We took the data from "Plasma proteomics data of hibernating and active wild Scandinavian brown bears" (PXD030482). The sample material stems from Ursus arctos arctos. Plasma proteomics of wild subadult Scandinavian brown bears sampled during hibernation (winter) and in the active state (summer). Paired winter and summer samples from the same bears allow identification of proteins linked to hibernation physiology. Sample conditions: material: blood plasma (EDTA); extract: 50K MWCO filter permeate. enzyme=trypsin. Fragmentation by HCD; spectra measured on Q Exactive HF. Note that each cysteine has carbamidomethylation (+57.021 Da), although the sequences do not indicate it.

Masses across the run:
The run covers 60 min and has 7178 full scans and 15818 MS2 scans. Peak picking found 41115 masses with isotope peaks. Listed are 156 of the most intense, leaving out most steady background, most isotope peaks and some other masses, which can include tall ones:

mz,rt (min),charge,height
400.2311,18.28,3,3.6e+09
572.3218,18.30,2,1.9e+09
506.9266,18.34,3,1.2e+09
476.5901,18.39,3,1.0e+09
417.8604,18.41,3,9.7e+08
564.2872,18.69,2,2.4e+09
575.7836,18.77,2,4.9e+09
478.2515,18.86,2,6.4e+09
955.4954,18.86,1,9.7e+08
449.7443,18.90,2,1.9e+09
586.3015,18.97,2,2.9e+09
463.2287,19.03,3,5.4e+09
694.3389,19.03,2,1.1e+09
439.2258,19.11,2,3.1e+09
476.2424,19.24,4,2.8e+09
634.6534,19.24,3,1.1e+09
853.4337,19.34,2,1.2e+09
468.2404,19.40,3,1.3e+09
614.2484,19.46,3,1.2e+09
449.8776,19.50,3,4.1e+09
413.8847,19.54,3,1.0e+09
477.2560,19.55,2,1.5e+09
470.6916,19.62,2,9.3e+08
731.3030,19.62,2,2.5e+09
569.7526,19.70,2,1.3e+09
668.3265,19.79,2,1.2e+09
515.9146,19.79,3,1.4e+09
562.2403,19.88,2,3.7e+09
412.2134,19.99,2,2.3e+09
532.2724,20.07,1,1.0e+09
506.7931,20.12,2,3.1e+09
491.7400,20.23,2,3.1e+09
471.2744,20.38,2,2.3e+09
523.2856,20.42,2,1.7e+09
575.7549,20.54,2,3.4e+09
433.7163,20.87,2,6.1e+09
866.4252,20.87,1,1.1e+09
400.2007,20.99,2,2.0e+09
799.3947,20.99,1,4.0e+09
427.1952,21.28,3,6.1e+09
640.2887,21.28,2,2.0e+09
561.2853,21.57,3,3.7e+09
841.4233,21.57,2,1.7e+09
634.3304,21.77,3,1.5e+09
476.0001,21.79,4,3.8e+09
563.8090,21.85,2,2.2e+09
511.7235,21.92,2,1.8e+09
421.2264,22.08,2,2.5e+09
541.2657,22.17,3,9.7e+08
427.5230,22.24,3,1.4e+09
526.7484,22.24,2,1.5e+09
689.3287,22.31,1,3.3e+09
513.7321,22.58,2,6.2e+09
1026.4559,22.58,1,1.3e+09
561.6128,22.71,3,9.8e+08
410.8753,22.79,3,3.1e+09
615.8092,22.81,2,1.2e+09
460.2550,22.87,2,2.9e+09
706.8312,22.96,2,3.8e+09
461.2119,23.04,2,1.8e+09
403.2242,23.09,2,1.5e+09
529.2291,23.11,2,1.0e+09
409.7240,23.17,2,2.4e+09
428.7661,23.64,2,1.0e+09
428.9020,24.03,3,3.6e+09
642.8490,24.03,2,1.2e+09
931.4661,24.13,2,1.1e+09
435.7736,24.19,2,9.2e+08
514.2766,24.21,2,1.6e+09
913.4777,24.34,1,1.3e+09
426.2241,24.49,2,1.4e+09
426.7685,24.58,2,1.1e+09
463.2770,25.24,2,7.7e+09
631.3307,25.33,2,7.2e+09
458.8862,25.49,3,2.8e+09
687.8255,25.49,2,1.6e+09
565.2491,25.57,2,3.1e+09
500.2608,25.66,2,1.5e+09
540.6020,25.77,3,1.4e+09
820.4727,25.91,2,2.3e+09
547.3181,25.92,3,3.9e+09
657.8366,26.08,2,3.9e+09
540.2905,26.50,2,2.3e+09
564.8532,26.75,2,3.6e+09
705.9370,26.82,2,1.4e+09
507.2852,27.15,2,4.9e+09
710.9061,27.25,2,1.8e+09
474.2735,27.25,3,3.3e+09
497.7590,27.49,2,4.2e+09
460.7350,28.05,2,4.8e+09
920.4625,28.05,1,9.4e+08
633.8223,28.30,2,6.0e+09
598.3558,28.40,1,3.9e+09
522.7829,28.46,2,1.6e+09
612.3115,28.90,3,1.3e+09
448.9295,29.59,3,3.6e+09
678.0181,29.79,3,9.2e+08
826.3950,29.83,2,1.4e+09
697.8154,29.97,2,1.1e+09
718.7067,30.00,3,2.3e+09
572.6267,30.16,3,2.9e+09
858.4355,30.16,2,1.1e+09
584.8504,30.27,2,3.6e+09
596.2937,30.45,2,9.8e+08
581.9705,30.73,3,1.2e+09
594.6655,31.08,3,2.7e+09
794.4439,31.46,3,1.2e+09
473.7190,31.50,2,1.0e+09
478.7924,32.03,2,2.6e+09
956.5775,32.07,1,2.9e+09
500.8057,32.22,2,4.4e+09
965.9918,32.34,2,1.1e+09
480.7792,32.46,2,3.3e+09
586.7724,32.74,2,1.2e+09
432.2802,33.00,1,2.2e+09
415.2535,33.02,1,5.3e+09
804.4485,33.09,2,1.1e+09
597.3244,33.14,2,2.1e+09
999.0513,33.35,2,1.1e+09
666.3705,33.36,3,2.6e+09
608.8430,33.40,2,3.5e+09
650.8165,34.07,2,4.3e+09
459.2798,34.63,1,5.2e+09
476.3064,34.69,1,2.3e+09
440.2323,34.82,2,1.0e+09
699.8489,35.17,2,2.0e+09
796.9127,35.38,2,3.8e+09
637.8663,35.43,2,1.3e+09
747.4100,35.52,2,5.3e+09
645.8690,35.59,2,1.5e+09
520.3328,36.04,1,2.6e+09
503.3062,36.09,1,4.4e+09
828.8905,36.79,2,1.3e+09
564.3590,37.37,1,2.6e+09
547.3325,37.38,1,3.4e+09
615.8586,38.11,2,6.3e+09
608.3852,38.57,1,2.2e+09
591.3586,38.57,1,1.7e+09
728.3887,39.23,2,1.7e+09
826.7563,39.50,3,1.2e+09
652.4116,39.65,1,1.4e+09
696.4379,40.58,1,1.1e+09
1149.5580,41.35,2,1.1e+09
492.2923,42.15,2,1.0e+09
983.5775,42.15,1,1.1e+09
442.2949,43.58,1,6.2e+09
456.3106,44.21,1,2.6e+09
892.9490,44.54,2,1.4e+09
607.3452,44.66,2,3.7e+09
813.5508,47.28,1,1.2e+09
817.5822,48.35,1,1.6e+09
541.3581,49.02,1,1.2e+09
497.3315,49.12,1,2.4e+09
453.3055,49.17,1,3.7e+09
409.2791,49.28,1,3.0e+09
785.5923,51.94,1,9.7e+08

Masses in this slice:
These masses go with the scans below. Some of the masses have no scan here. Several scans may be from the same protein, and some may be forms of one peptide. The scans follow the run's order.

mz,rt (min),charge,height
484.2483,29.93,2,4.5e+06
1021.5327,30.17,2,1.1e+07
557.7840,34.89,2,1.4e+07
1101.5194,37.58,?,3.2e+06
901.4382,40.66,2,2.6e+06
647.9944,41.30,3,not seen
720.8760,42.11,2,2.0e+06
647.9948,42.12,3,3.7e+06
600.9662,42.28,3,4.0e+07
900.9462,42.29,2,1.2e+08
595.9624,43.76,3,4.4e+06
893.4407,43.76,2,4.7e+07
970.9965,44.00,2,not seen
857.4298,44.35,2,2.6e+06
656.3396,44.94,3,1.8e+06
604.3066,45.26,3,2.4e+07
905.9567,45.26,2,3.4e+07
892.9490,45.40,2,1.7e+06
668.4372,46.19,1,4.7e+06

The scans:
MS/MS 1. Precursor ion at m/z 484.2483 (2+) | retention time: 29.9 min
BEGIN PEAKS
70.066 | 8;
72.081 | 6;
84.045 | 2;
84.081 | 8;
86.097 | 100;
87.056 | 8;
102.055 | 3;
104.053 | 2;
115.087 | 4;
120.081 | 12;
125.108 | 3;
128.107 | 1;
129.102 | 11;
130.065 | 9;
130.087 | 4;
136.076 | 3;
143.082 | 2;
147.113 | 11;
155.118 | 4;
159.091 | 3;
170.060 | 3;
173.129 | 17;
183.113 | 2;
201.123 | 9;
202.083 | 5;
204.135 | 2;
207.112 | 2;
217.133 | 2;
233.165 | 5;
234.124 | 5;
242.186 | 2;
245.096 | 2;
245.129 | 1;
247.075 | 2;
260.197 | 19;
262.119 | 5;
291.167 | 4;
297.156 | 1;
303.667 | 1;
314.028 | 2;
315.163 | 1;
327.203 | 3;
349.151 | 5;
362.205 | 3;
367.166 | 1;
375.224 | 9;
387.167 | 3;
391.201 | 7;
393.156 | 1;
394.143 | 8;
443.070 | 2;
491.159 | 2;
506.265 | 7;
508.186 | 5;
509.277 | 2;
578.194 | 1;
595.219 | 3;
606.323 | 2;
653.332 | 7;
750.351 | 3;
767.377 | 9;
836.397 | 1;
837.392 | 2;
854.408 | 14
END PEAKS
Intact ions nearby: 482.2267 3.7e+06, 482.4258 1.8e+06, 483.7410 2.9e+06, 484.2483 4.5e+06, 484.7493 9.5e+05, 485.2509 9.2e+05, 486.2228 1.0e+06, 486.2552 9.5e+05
Proposed sequence: LSNFMDLK
Match probability: 99%
Source protein: Apolipoprotein A-II (APOA2, A0A384CVS6, Ursus maritimus)
Peak assignments: y(1) 147.11, y(2) 260.20, y(3) 375.22, y(4) 506.27, y(5) 653.33, y(6) 767.38, y(7) 854.41, b(2) 201.12, b(3) 315.16, y(1)-H2O 129.10, y(1)-NH3 130.09, y(2)-H2O 242.19, y(6)-NH3 750.35, y(7)-H2O 836.40, b(2)-H2O 183.11, b(3)-H2O 297.16, a(2) 173.13, internal-SN 202.08, internal-NF-CO 234.12, internal-MD 247.08, internal-NF 262.12, internal-SNF 349.15, internal-NFM 393.16, internal-FMD 394.14, internal-NFMD 508.19, imm. K-NH3 84.08, imm. L/I 86.10, imm. N 87.06, imm. M 104.05, imm. F 120.08

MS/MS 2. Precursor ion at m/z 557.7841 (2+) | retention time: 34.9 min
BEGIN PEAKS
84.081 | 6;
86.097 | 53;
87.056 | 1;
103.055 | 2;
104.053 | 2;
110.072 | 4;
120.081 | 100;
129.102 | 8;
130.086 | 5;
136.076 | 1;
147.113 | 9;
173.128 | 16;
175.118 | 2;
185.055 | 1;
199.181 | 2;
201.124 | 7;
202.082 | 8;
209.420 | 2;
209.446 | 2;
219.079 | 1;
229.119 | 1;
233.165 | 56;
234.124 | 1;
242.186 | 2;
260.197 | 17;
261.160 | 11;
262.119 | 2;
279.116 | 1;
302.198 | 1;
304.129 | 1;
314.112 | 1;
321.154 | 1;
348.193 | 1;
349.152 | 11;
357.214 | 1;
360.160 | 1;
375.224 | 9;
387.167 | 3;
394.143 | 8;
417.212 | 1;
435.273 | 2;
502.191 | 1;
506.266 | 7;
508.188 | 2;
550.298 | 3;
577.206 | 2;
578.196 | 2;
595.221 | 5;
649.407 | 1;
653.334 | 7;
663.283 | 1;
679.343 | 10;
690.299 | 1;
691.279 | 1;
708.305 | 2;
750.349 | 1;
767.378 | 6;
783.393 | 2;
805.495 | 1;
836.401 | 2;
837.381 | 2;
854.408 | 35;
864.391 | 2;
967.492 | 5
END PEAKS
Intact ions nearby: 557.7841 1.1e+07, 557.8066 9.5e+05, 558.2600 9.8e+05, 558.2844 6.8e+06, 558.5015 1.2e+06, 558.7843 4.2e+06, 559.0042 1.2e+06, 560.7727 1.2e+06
Compared with scan 1, this peptide measures about 147.07 Da heavier. Recurring here: that scan's y(1), y(2), y(3), y(4), y(5), y(6) and y(7). Moved by the same mass: that scan's b(2) to 348.19 (b(3) here).
Proposed sequence: FLSNFMDLK
Match probability: 99%
Source protein: Apolipoprotein A-II (APOA2, A0A384CVS6, Ursus maritimus)
Peak assignments: y(1) 147.11, y(2) 260.20, y(3) 375.22, y(4) 506.27, y(5) 653.33, y(6) 767.38, y(7) 854.41, y(8) 967.49, b(2) 261.16, b(3) 348.19, y(1)-H2O 129.10, y(1)-NH3 130.09, y(2)-H2O 242.19, y(3)-H2O 357.21, y(6)-NH3 750.35, y(7)-H2O 836.40, y(7)-NH3 837.38, a(2) 233.17, internal-LS-CO 173.13, internal-LS 201.12, internal-SN 202.08, internal-DL 229.12, internal-NF-CO 234.12, internal-NF 262.12, internal-FM 279.12, internal-SNF 349.15, internal-MDL 360.16, internal-FMD 394.14, internal-NFMD 508.19, imm. K-NH3 84.08, imm. L/I 86.10, imm. N 87.06, imm. M 104.05, imm. F 120.08

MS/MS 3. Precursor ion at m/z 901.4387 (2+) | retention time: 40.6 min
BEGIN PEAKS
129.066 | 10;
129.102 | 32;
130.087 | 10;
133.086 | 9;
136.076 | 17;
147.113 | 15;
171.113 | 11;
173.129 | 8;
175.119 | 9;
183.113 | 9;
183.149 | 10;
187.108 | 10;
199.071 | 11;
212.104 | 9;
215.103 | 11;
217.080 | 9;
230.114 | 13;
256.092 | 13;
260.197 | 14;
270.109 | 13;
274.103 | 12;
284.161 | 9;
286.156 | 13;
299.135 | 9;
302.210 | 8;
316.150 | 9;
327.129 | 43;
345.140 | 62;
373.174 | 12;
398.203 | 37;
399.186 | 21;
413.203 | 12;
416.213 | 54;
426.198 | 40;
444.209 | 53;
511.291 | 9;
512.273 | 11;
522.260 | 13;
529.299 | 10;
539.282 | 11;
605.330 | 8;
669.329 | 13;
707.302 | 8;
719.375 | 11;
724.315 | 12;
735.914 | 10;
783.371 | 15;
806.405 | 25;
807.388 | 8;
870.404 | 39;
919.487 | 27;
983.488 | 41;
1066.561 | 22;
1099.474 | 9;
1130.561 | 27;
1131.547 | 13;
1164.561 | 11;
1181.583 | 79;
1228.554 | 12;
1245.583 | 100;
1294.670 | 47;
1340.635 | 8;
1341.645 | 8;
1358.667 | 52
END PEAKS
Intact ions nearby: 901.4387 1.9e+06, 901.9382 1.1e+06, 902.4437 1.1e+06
Proposed sequence: AGTDVIN[Deamidated]FLSNFM[Oxidation]DLK
Match probability: 90%
Source protein: Apolipoprotein A-II (APOA2, A0A384CVS6, Ursus maritimus)
Peak assignments: y(1) 147.11, y(2) 260.20, y(4) 522.26, y(5) 669.33, y(6) 783.37, y(7) 870.40, y(8) 983.49, y(9) 1130.56, y(10) 1245.58, y(11) 1358.67, b(2) 129.07, b(3) 230.11, b(4) 345.14, b(5) 444.21, y(1)-H2O 129.10, y(1)-NH3 130.09, y(5)-CH4SO 605.33, y(6)-CH4SO 719.38, y(7)-CH4SO 806.41, y(8)-CH4SO 919.49, y(9)-CH4SO 1066.56, y(10)-CH4SO 1181.58, y(10)-NH3 1228.55, y(11)-CH4SO 1294.67, y(11)-NH3 1341.65, b(3)-H2O 212.10, b(4)-H2O 327.13, b(5)-H2O 426.20, b(6)-H2O 539.28, a(5) 416.21, internal-DV-CO 187.11, internal-TD-H2O 199.07, internal-DV 215.10, internal-TD 217.08, internal-GTD-H2O 256.09, internal-GTD 274.10, internal-TDV 316.15, internal-GTDV 373.17

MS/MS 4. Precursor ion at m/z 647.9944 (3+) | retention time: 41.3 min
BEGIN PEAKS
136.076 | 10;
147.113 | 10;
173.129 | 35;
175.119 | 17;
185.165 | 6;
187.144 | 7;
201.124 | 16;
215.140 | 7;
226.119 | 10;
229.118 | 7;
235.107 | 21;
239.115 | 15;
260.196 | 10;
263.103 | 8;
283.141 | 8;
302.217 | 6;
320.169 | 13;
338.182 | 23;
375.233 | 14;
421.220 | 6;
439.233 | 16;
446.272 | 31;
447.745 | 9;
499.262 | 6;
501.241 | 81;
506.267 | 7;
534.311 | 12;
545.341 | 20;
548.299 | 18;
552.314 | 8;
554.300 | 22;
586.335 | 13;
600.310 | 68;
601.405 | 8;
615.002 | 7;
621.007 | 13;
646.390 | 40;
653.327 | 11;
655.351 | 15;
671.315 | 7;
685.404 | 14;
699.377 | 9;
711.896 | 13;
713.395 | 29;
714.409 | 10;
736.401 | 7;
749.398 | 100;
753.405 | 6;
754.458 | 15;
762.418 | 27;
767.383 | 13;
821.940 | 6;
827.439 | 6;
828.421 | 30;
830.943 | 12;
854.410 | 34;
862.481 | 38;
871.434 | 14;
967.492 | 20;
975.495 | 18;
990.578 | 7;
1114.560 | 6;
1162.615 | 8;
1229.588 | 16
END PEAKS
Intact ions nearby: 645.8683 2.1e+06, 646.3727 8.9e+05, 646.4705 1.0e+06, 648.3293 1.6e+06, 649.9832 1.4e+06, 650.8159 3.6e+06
Compared with scan 2, this peptide measures about 827.41 Da heavier. The peaks in common include that scan's y(1), y(2), y(4), y(5), y(6), y(7) and y(8).
Proposed sequence: RAGTDVIN[Deamidated]FLSNFMDLK
Match probability: 99%
Source protein: Apolipoprotein A-II (APOA2, A0A384CVS6, Ursus maritimus)
Peak assignments: y(1) 147.11, y(2) 260.20, y(4) 506.27, y(5) 653.33, y(6) 767.38, y(7) 854.41, y(8) 967.49, y(9) 1114.56, y(10) 1229.59, b(5) 501.24, b(6) 600.31, b(7) 713.40, b(8) 828.42, b(9) 975.50, a(7) 685.40

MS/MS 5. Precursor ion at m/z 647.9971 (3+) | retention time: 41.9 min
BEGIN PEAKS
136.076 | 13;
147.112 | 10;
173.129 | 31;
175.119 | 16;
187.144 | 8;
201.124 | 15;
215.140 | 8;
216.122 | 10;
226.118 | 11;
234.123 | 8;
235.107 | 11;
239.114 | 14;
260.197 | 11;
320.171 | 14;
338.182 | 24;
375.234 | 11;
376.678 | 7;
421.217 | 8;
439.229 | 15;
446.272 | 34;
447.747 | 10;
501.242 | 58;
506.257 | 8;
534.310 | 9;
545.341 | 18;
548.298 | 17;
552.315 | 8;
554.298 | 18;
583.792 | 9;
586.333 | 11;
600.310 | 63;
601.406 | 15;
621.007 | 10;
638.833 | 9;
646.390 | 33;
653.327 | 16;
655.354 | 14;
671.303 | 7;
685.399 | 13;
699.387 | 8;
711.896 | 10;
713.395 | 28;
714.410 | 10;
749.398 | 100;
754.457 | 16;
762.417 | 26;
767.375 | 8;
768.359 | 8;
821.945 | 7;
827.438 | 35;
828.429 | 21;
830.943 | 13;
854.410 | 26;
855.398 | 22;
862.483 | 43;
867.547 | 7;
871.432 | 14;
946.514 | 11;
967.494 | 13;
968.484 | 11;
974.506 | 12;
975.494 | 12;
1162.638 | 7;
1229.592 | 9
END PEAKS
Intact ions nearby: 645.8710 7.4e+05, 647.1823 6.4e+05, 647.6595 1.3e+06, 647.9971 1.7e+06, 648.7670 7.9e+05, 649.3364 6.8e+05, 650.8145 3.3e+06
Same precursor as scan 4. Shared peaks include that scan's y(1), y(2), y(4), y(5), y(6), y(7), y(8) and y(10).
Proposed sequence: RAGTDVIN[Deamidated]FLSNFMDLK
Match probability: 50%
Close rivals: RAGTDVINFLSN[Deamidated]FMDLK, probability 40%
Same sequence; the site is what is uncertain.
Source protein: Apolipoprotein A-II (APOA2, A0A384CVS6, Ursus maritimus)
Peak assignments (best match): y(1) 147.11, y(2) 260.20, y(4) 506.26, y(5) 653.33, y(6) 767.38, y(7) 854.41, y(8) 967.49, y(10) 1229.59, b(5) 501.24, b(6) 600.31, b(7) 713.40, b(8) 828.43, b(9) 975.49, a(7) 685.40

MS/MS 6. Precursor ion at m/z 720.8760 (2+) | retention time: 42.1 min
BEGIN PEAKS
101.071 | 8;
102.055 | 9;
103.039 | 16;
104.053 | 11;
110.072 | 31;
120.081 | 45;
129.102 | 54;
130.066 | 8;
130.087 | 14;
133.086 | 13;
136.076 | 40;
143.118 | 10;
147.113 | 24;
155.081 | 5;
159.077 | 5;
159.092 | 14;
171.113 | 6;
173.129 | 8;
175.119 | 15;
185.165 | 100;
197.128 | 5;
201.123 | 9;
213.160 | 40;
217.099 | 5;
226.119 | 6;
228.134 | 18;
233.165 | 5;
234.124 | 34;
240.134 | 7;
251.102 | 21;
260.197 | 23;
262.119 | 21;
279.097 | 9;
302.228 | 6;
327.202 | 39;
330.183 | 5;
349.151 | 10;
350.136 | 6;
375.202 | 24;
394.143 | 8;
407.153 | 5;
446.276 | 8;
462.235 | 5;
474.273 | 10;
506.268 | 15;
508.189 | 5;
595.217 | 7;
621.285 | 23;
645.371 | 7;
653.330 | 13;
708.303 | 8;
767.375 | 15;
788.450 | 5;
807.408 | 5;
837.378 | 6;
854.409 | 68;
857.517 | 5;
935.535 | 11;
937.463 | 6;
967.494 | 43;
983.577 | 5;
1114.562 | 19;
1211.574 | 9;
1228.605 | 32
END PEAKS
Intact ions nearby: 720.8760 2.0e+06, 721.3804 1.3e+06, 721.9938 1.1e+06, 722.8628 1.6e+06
Compared with scan 2, this peptide measures about 326.18 Da heavier. Shared peaks include scan 2's y(1), y(2), y(4), y(5), y(6), y(7) and y(8).
Proposed sequence: VINFLSNFMDLK
Match probability: 90%
Source protein: Apolipoprotein A-II (APOA2, A0A384CVS6, Ursus maritimus)
Peak assignments: y(1) 147.11, y(2) 260.20, y(4) 506.27, y(5) 653.33, y(6) 767.38, y(7) 854.41, y(8) 967.49, y(9) 1114.56, y(10) 1228.61, b(2) 213.16, b(3) 327.20, b(4) 474.27, y(1)-H2O 129.10, y(1)-NH3 130.09, y(7)-NH3 837.38, y(10)-NH3 1211.57, a(2) 185.17, a(4) 446.28, internal-LS-CO 173.13, internal-LS 201.12, internal-IN 228.13, internal-NF-CO 234.12, internal-NF 262.12, internal-SNF 349.15, internal-INF 375.20, internal-FMD 394.14, internal-NFLS 462.24, internal-NFMD 508.19, imm. M 104.05, imm. F 120.08

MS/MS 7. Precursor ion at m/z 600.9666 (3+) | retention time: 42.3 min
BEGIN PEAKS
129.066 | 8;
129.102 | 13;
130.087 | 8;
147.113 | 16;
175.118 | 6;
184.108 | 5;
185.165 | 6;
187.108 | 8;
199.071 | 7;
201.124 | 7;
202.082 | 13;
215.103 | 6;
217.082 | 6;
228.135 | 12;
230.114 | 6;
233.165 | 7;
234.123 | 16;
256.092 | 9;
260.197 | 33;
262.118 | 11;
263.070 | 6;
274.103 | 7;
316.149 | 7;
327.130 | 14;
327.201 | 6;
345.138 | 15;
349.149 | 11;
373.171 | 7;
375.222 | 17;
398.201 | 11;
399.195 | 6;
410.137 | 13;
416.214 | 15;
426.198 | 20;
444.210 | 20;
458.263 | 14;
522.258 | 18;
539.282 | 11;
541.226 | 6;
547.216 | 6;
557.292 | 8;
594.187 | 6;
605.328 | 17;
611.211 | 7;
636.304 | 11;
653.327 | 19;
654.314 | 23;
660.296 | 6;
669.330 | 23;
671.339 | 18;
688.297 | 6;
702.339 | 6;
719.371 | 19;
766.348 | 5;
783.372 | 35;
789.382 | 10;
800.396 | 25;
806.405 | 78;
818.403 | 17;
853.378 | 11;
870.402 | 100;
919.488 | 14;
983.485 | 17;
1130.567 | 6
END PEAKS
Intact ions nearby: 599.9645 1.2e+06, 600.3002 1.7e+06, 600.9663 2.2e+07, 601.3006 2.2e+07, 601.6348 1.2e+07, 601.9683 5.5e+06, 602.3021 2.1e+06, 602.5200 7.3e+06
Against scan 3, the neutral mass is about 0.98 Da lighter. Recurring here: scan 3's y(1), y(2), y(4), y(5), y(6), y(7), y(8) and y(9).
Proposed sequence: AGTDVINFLSNFM[Oxidation]DLK
Match probability: 99%
Source protein: Apolipoprotein A-II (APOA2, A0A384CVS6, Ursus maritimus)
Peak assignments: y(1) 147.11, y(2) 260.20, y(3) 375.22, y(4) 522.26, y(5) 669.33, y(6) 783.37, y(7) 870.40, y(8) 983.49, y(9) 1130.57, b(2) 129.07, b(3) 230.11, b(4) 345.14, b(5) 444.21, b(6) 557.29, b(7) 671.34, b(8) 818.40, y(1)-H2O 129.10, y(1)-NH3 130.09, y(4)-CH4SO 458.26, y(5)-CH4SO 605.33, y(6)-CH4SO 719.37, y(6)-NH3 766.35, y(7)-CH4SO 806.41, y(7)-NH3 853.38, y(8)-CH4SO 919.49, b(4)-H2O 327.13, b(5)-H2O 426.20, b(6)-H2O 539.28, b(7)-H2O 653.33, b(7)-NH3 654.31, b(8)-H2O 800.40, a(5) 416.21, internal-DV-CO 187.11, internal-TD-H2O 199.07, internal-LS 201.12, internal-SN 202.08, internal-DV 215.10, internal-TD 217.08, internal-IN 228.14, internal-NF-CO 234.12, internal-GTD-H2O 256.09, internal-NF 262.12, internal-M[Oxidation]D 263.07, internal-GTD 274.10, internal-TDV 316.15, internal-VIN 327.20, internal-SNF 349.15, internal-GTDV 373.17, internal-FM[Oxidation]D 410.14

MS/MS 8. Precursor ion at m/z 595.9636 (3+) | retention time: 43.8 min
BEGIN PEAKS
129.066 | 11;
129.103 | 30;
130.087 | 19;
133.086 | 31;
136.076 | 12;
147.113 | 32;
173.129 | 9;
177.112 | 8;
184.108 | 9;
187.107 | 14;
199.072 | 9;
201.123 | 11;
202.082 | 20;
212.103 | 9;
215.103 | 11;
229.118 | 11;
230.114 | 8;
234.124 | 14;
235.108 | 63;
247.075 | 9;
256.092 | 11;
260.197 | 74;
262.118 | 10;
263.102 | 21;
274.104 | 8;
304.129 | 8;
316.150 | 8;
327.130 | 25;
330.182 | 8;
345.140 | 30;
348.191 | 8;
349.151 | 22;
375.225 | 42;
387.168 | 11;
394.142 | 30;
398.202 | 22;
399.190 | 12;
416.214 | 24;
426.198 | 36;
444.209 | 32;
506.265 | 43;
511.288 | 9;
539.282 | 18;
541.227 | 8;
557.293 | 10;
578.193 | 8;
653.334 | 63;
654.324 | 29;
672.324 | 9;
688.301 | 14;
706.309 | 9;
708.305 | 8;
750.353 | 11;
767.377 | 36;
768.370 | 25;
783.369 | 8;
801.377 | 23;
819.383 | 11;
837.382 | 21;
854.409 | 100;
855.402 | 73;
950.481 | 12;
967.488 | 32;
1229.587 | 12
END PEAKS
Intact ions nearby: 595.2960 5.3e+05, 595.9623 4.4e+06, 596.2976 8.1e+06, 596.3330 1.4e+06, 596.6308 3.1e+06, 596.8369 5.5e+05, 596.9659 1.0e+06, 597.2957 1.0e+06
Against scan 3, this peptide measures about 15.99 Da lighter. Shared peaks include that scan's b(2), b(3), b(4), b(5), y(1) and y(2). Shifted by that mass: that scan's y(4) to 506.27, y(5) to 653.33, y(6) to 767.38, y(7) to 854.41, y(8) to 967.49.
Proposed sequence: AGTDVIN[Deamidated]FLSNFMDLK
Match probability: 99%
Source protein: Apolipoprotein A-II (APOA2, A0A384CVS6, Ursus maritimus)
Peak assignments: y(1) 147.11, y(2) 260.20, y(3) 375.23, y(4) 506.27, y(5) 653.33, y(6) 767.38, y(7) 854.41, y(8) 967.49, y(10) 1229.59, b(2) 129.07, b(3) 230.11, b(4) 345.14, b(5) 444.21, b(6) 557.29, b(7) 672.32, b(8) 819.38, y(1)-H2O 129.10, y(1)-NH3 130.09, y(6)-NH3 750.35, y(7)-NH3 837.38, b(3)-H2O 212.10, b(4)-H2O 327.13, b(5)-H2O 426.20, b(6)-H2O 539.28, b(8)-H2O 801.38, a(5) 416.21, internal-LS-CO 173.13, internal-DV-CO 187.11, internal-LS 201.12, internal-SN 202.08, internal-DV 215.10, internal-IN[Deamidated] 229.12, internal-NF-CO 234.12, internal-N[Deamidated]F-CO 235.11, internal-MD 247.08, internal-GTD-H2O 256.09, internal-NF 262.12, internal-N[Deamidated]F 263.10, internal-GTD 274.10, internal-TDV 316.15, internal-FLS-H2O 330.18, internal-FLS 348.19, internal-SNF 349.15, internal-FMD 394.14

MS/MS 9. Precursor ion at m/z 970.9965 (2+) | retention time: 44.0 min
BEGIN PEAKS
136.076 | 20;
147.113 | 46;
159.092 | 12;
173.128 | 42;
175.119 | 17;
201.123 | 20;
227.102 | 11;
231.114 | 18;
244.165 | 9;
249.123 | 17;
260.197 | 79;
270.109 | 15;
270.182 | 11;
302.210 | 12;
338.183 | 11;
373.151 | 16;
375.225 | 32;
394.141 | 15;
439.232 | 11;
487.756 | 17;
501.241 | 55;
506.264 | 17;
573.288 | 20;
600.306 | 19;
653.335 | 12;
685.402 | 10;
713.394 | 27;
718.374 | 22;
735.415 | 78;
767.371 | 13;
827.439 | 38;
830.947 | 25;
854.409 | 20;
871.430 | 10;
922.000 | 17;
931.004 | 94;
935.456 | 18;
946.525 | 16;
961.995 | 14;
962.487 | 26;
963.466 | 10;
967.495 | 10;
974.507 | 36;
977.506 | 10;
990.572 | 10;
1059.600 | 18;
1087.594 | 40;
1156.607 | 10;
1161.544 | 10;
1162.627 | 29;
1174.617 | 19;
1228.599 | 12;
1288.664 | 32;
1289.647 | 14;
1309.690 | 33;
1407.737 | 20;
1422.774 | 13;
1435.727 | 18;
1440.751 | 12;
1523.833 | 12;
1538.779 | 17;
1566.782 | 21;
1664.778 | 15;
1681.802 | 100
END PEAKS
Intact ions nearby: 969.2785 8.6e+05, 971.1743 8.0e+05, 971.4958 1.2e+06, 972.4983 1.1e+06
Against scan 4, the neutral mass is about 0.98 Da lighter. The peaks in common include scan 4's b(7), y(1), y(2), y(4), y(5), y(6), y(7) and y(8). Moved by the same mass: that scan's b(8) to 827.44, b(9) to 974.51, y(10) to 1228.60.
Proposed sequence: RAGTDVINFLSNFMDLK
Match probability: 99%
Source protein: Apolipoprotein A-II (APOA2, A0A384CVS6, Ursus maritimus)
Peak assignments: y(1) 147.11, y(2) 260.20, y(3) 375.23, y(4) 506.26, y(5) 653.34, y(6) 767.37, y(7) 854.41, y(8) 967.50, y(10) 1228.60, y(12) 1440.75, b(5) 501.24, b(6) 600.31, b(7) 713.39, b(8) 827.44, b(9) 974.51, b(9)++ 487.76, b(10) 1087.59, b(11) 1174.62, b(12) 1288.66, b(13) 1435.73, b(13)++ 718.37, b(14) 1566.78, b(15) 1681.80, y(13)-NH3 1538.78, b(11)-H2O 1156.61, b(15)-NH3 1664.78, a(7) 685.40, a(10) 1059.60, a(13) 1407.74, precursor-H2O++ 962.00, precursor-NH3++ 962.49, internal-LS-CO 173.13, internal-LS 201.12, internal-FMD 394.14

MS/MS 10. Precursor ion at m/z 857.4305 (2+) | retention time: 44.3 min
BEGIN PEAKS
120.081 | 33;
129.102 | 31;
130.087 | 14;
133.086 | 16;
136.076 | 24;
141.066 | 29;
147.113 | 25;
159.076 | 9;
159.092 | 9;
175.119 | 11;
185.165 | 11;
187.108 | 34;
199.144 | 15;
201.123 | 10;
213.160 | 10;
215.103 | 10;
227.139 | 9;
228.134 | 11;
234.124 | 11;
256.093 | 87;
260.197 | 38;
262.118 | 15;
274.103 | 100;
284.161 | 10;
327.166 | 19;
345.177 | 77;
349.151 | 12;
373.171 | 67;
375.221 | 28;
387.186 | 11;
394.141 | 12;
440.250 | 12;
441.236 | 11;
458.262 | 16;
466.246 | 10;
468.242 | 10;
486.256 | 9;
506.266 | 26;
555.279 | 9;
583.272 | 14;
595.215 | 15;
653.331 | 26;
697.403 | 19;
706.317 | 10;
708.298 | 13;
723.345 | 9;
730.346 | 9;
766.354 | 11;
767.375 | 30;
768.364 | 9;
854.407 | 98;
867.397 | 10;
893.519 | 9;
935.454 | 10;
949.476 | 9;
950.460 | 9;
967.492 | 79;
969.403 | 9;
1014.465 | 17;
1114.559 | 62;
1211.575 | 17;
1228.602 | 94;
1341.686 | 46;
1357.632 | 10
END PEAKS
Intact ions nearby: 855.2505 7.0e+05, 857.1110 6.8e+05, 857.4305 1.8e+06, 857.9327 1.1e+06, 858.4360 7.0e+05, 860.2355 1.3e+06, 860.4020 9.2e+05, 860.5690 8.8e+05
Relative to scan 9, the neutral mass is about 227.13 Da lighter. The peaks in common include scan 9's y(2), y(3), y(4), y(5), y(6), y(7), y(8) and y(10). Moved by the same mass: that scan's b(5) to 274.10 (b(3) here), b(6) to 373.17 (b(4) here), b(7) to 486.26 (b(5) here).
Proposed sequence: GTDVINFLSNFMDLK
Match probability: 99%
Source protein: Apolipoprotein A-II (APOA2, A0A384CVS6, Ursus maritimus)
Peak assignments: y(1) 147.11, y(2) 260.20, y(3) 375.22, y(4) 506.27, y(5) 653.33, y(6) 767.38, y(7) 854.41, y(8) 967.49, y(9) 1114.56, y(10) 1228.60, y(11) 1341.69, b(2) 159.08, b(3) 274.10, b(4) 373.17, b(5) 486.26, y(1)-H2O 129.10, y(1)-NH3 130.09, y(8)-H2O 949.48, y(8)-NH3 950.46, y(10)-NH3 1211.58, b(2)-H2O 141.07, b(3)-H2O 256.09, b(5)-H2O 468.24, b(6)-NH3 583.27, b(7)-NH3 730.35, a(4) 345.18, a(5) 458.26, internal-VI-CO 185.17, internal-DV-CO 187.11, internal-LS 201.12, internal-VI 213.16, internal-DV 215.10, internal-IN 228.13, internal-NF-CO 234.12, internal-NF 262.12, internal-SNF 349.15, internal-FMD 394.14, imm. F 120.08

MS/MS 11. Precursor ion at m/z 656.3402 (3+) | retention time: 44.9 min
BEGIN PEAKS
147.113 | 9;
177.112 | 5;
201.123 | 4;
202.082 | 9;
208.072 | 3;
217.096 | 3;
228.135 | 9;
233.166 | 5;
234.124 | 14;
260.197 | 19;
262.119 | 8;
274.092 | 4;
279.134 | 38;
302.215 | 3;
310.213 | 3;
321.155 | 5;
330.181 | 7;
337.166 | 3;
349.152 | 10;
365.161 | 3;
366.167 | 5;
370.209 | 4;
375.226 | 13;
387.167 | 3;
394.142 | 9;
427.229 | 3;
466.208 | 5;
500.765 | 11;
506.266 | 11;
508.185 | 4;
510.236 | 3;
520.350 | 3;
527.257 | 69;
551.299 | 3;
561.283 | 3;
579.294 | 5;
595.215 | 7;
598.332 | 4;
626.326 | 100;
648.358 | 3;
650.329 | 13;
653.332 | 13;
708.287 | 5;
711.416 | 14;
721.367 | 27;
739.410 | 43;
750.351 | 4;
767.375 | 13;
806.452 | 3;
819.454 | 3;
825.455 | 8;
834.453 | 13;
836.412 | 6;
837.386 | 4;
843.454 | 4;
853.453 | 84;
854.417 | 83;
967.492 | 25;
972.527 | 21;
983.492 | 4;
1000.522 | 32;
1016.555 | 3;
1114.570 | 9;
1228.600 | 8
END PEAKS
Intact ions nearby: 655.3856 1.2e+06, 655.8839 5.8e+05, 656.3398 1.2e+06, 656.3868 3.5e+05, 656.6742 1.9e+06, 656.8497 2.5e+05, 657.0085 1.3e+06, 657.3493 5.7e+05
Compared with scan 9, this peptide measures about 26.02 Da heavier. Shared peaks include that scan's y(1), y(2), y(3), y(4), y(5), y(6), y(8) and y(10). Shifted by that mass: that scan's b(5) to 527.26, b(6) to 626.33, b(7) to 739.41, b(8) to 853.45, b(9) to 1000.52.
Proposed sequence: [Delta:H(2)C(2)]-RAGTDVINFLSNFMDLK
Match probability: 80%
Source protein: Apolipoprotein A-II (APOA2, A0A384CVS6, Ursus maritimus), if the peptide is right
Peak assignments: y(1) 147.11, y(2) 260.20, y(3) 375.23, y(4) 506.27, y(5) 653.33, y(6) 767.38, y(8) 967.49, y(9) 1114.57, y(10) 1228.60, b(5) 527.26, b(6) 626.33, b(7) 739.41, b(7)++ 370.21, b(8) 853.45, b(8)++ 427.23, b(9) 1000.52, b(9)++ 500.77, y(6)-NH3 750.35, y(7)-NH3 837.39, b(5)-NH3 510.24, b(9)-NH3 983.49, a(6) 598.33, a(7) 711.42, a(8) 825.46, a(9) 972.53, internal-LS 201.12, internal-SN 202.08, internal-IN 228.14, internal-NF-CO 234.12, internal-NF 262.12, internal-SNF 349.15, internal-FMD 394.14, internal-NFMD 508.19

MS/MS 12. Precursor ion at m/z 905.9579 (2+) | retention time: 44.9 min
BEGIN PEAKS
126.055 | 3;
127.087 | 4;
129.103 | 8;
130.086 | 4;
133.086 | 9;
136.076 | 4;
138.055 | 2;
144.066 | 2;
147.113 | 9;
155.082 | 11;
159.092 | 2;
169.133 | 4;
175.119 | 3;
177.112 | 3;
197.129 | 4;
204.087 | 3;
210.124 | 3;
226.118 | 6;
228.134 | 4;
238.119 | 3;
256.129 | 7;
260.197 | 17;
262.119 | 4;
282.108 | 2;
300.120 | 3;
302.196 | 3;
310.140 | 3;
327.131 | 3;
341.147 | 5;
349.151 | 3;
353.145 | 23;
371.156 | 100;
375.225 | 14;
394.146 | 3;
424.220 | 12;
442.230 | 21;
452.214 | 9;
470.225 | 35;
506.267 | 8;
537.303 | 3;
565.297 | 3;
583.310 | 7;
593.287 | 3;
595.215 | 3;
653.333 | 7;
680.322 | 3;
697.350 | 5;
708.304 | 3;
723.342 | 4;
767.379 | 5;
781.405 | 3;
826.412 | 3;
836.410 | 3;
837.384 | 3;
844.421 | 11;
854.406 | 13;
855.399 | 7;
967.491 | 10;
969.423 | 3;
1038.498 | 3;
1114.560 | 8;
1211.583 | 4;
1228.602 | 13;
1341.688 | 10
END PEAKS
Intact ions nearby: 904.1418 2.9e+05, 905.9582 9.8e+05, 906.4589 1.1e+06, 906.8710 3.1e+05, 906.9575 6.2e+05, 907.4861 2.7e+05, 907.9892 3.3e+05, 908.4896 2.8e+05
Against scan 7, the neutral mass is about 10.02 Da heavier. Shared peaks include scan 7's y(1), y(2) and y(3).
Proposed sequence: [Delta:H(2)C(2)]-AGTDVINFLSNFMDLK
Match probability: 85%
Source protein: Apolipoprotein A-II (APOA2, A0A384CVS6, Ursus maritimus)
Peak assignments: y(1) 147.11, y(2) 260.20, y(3) 375.23, y(4) 506.27, y(5) 653.33, y(6) 767.38, y(7) 854.41, y(8) 967.49, y(9) 1114.56, y(10) 1228.60, y(11) 1341.69, b(2) 155.08, b(3) 256.13, b(4) 371.16, b(5) 470.23, b(6) 583.31, b(7) 697.35, b(8) 844.42, y(1)-H2O 129.10, y(1)-NH3 130.09, y(7)-NH3 837.38, y(10)-NH3 1211.58, b(3)-H2O 238.12, b(4)-H2O 353.15, b(5)-H2O 452.21, b(6)-H2O 565.30, b(7)-NH3 680.32, b(8)-H2O 826.41, a(2) 127.09, a(3) 228.13, a(5) 442.23, internal-NF 262.12, internal-SNF 349.15, internal-FMD 394.15

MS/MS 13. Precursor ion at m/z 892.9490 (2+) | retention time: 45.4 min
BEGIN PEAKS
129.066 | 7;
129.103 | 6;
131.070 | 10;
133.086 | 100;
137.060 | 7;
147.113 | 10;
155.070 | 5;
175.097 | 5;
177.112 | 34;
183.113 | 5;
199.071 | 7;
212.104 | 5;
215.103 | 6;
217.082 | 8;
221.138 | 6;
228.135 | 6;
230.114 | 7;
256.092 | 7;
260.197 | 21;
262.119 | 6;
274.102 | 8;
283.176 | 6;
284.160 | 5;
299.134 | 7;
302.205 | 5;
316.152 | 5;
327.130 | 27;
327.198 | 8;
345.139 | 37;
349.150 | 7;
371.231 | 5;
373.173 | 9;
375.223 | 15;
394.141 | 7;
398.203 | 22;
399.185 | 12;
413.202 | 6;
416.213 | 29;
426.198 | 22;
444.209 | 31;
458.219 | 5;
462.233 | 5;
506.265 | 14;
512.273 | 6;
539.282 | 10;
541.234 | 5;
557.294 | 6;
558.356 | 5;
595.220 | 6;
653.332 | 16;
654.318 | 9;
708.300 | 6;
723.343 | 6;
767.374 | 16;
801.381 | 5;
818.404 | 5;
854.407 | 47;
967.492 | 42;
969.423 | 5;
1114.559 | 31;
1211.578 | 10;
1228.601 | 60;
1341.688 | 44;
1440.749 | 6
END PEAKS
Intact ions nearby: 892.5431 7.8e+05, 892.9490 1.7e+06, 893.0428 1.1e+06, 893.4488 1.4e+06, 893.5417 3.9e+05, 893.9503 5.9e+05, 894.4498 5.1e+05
Against scan 8, the neutral mass is about 0.99 Da lighter. Recurring here: scan 8's y(1), y(2), y(3), y(4), y(5), y(6), y(7) and y(8). Moved by the same mass: scan 8's b(8) to 818.40, y(10) to 1228.60.
Proposed sequence: AGTDVINFLSNFMDLK
Match probability: 99%
Source protein: Apolipoprotein A-II (APOA2, A0A384CVS6, Ursus maritimus)
Peak assignments: y(1) 147.11, y(2) 260.20, y(3) 375.22, y(4) 506.27, y(5) 653.33, y(6) 767.37, y(7) 854.41, y(8) 967.49, y(9) 1114.56, y(10) 1228.60, y(11) 1341.69, y(12) 1440.75, b(2) 129.07, b(3) 230.11, b(4) 345.14, b(5) 444.21, b(6) 557.29, b(8) 818.40, y(1)-H2O 129.10, y(10)-NH3 1211.58, b(3)-H2O 212.10, b(4)-H2O 327.13, b(5)-H2O 426.20, b(6)-H2O 539.28, b(8)-NH3 801.38, a(5) 416.21, internal-TD-H2O 199.07, internal-DV 215.10, internal-TD 217.08, internal-IN 228.14, internal-GTD-H2O 256.09, internal-NF 262.12, internal-GTD 274.10, internal-TDV 316.15, internal-SNF 349.15, internal-GTDV 373.17, internal-FMD 394.14, internal-NFLS 462.23

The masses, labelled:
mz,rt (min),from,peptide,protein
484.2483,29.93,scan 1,LSNFMDLK,APOA2
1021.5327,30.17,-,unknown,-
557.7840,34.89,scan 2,FLSNFMDLK,APOA2
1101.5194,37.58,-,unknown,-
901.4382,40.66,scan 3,AGTDVIN[Deamidated]FLSNFM[Oxidation]DLK,APOA2
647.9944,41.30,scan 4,RAGTDVIN[Deamidated]FLSNFMDLK,APOA2
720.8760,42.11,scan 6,VINFLSNFMDLK,APOA2
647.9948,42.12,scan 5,RAGTDVIN[Deamidated]FLSNFMDLK (site uncertain),APOA2
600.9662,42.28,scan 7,AGTDVINFLSNFM[Oxidation]DLK,APOA2
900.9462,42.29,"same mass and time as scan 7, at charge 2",AGTDVINFLSNFM[Oxidation]DLK,APOA2
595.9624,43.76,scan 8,AGTDVIN[Deamidated]FLSNFMDLK,APOA2
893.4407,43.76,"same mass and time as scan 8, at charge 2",AGTDVIN[Deamidated]FLSNFMDLK,APOA2
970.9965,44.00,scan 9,RAGTDVINFLSNFMDLK,APOA2
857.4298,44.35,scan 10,GTDVINFLSNFMDLK,APOA2
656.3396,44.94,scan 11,[Delta:H(2)C(2)]-RAGTDVINFLSNFMDLK (uncertain),"APOA2, if the peptide is right"
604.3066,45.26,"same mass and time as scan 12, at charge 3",[Delta:H(2)C(2)]-AGTDVINFLSNFMDLK,APOA2
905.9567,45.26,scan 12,[Delta:H(2)C(2)]-AGTDVINFLSNFMDLK,APOA2
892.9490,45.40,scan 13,AGTDVINFLSNFMDLK,APOA2
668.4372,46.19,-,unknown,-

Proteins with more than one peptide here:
- Scans 1, 2, 3, 4, 5, 6, 7, 8, 9, 10, 12 and 13: 6 peptides of Apolipoprotein A-II (APOA2, A0A384CVS6, Ursus maritimus). These scans cover residues 78-94 of its 111 residues. Scan 11 may belong here too.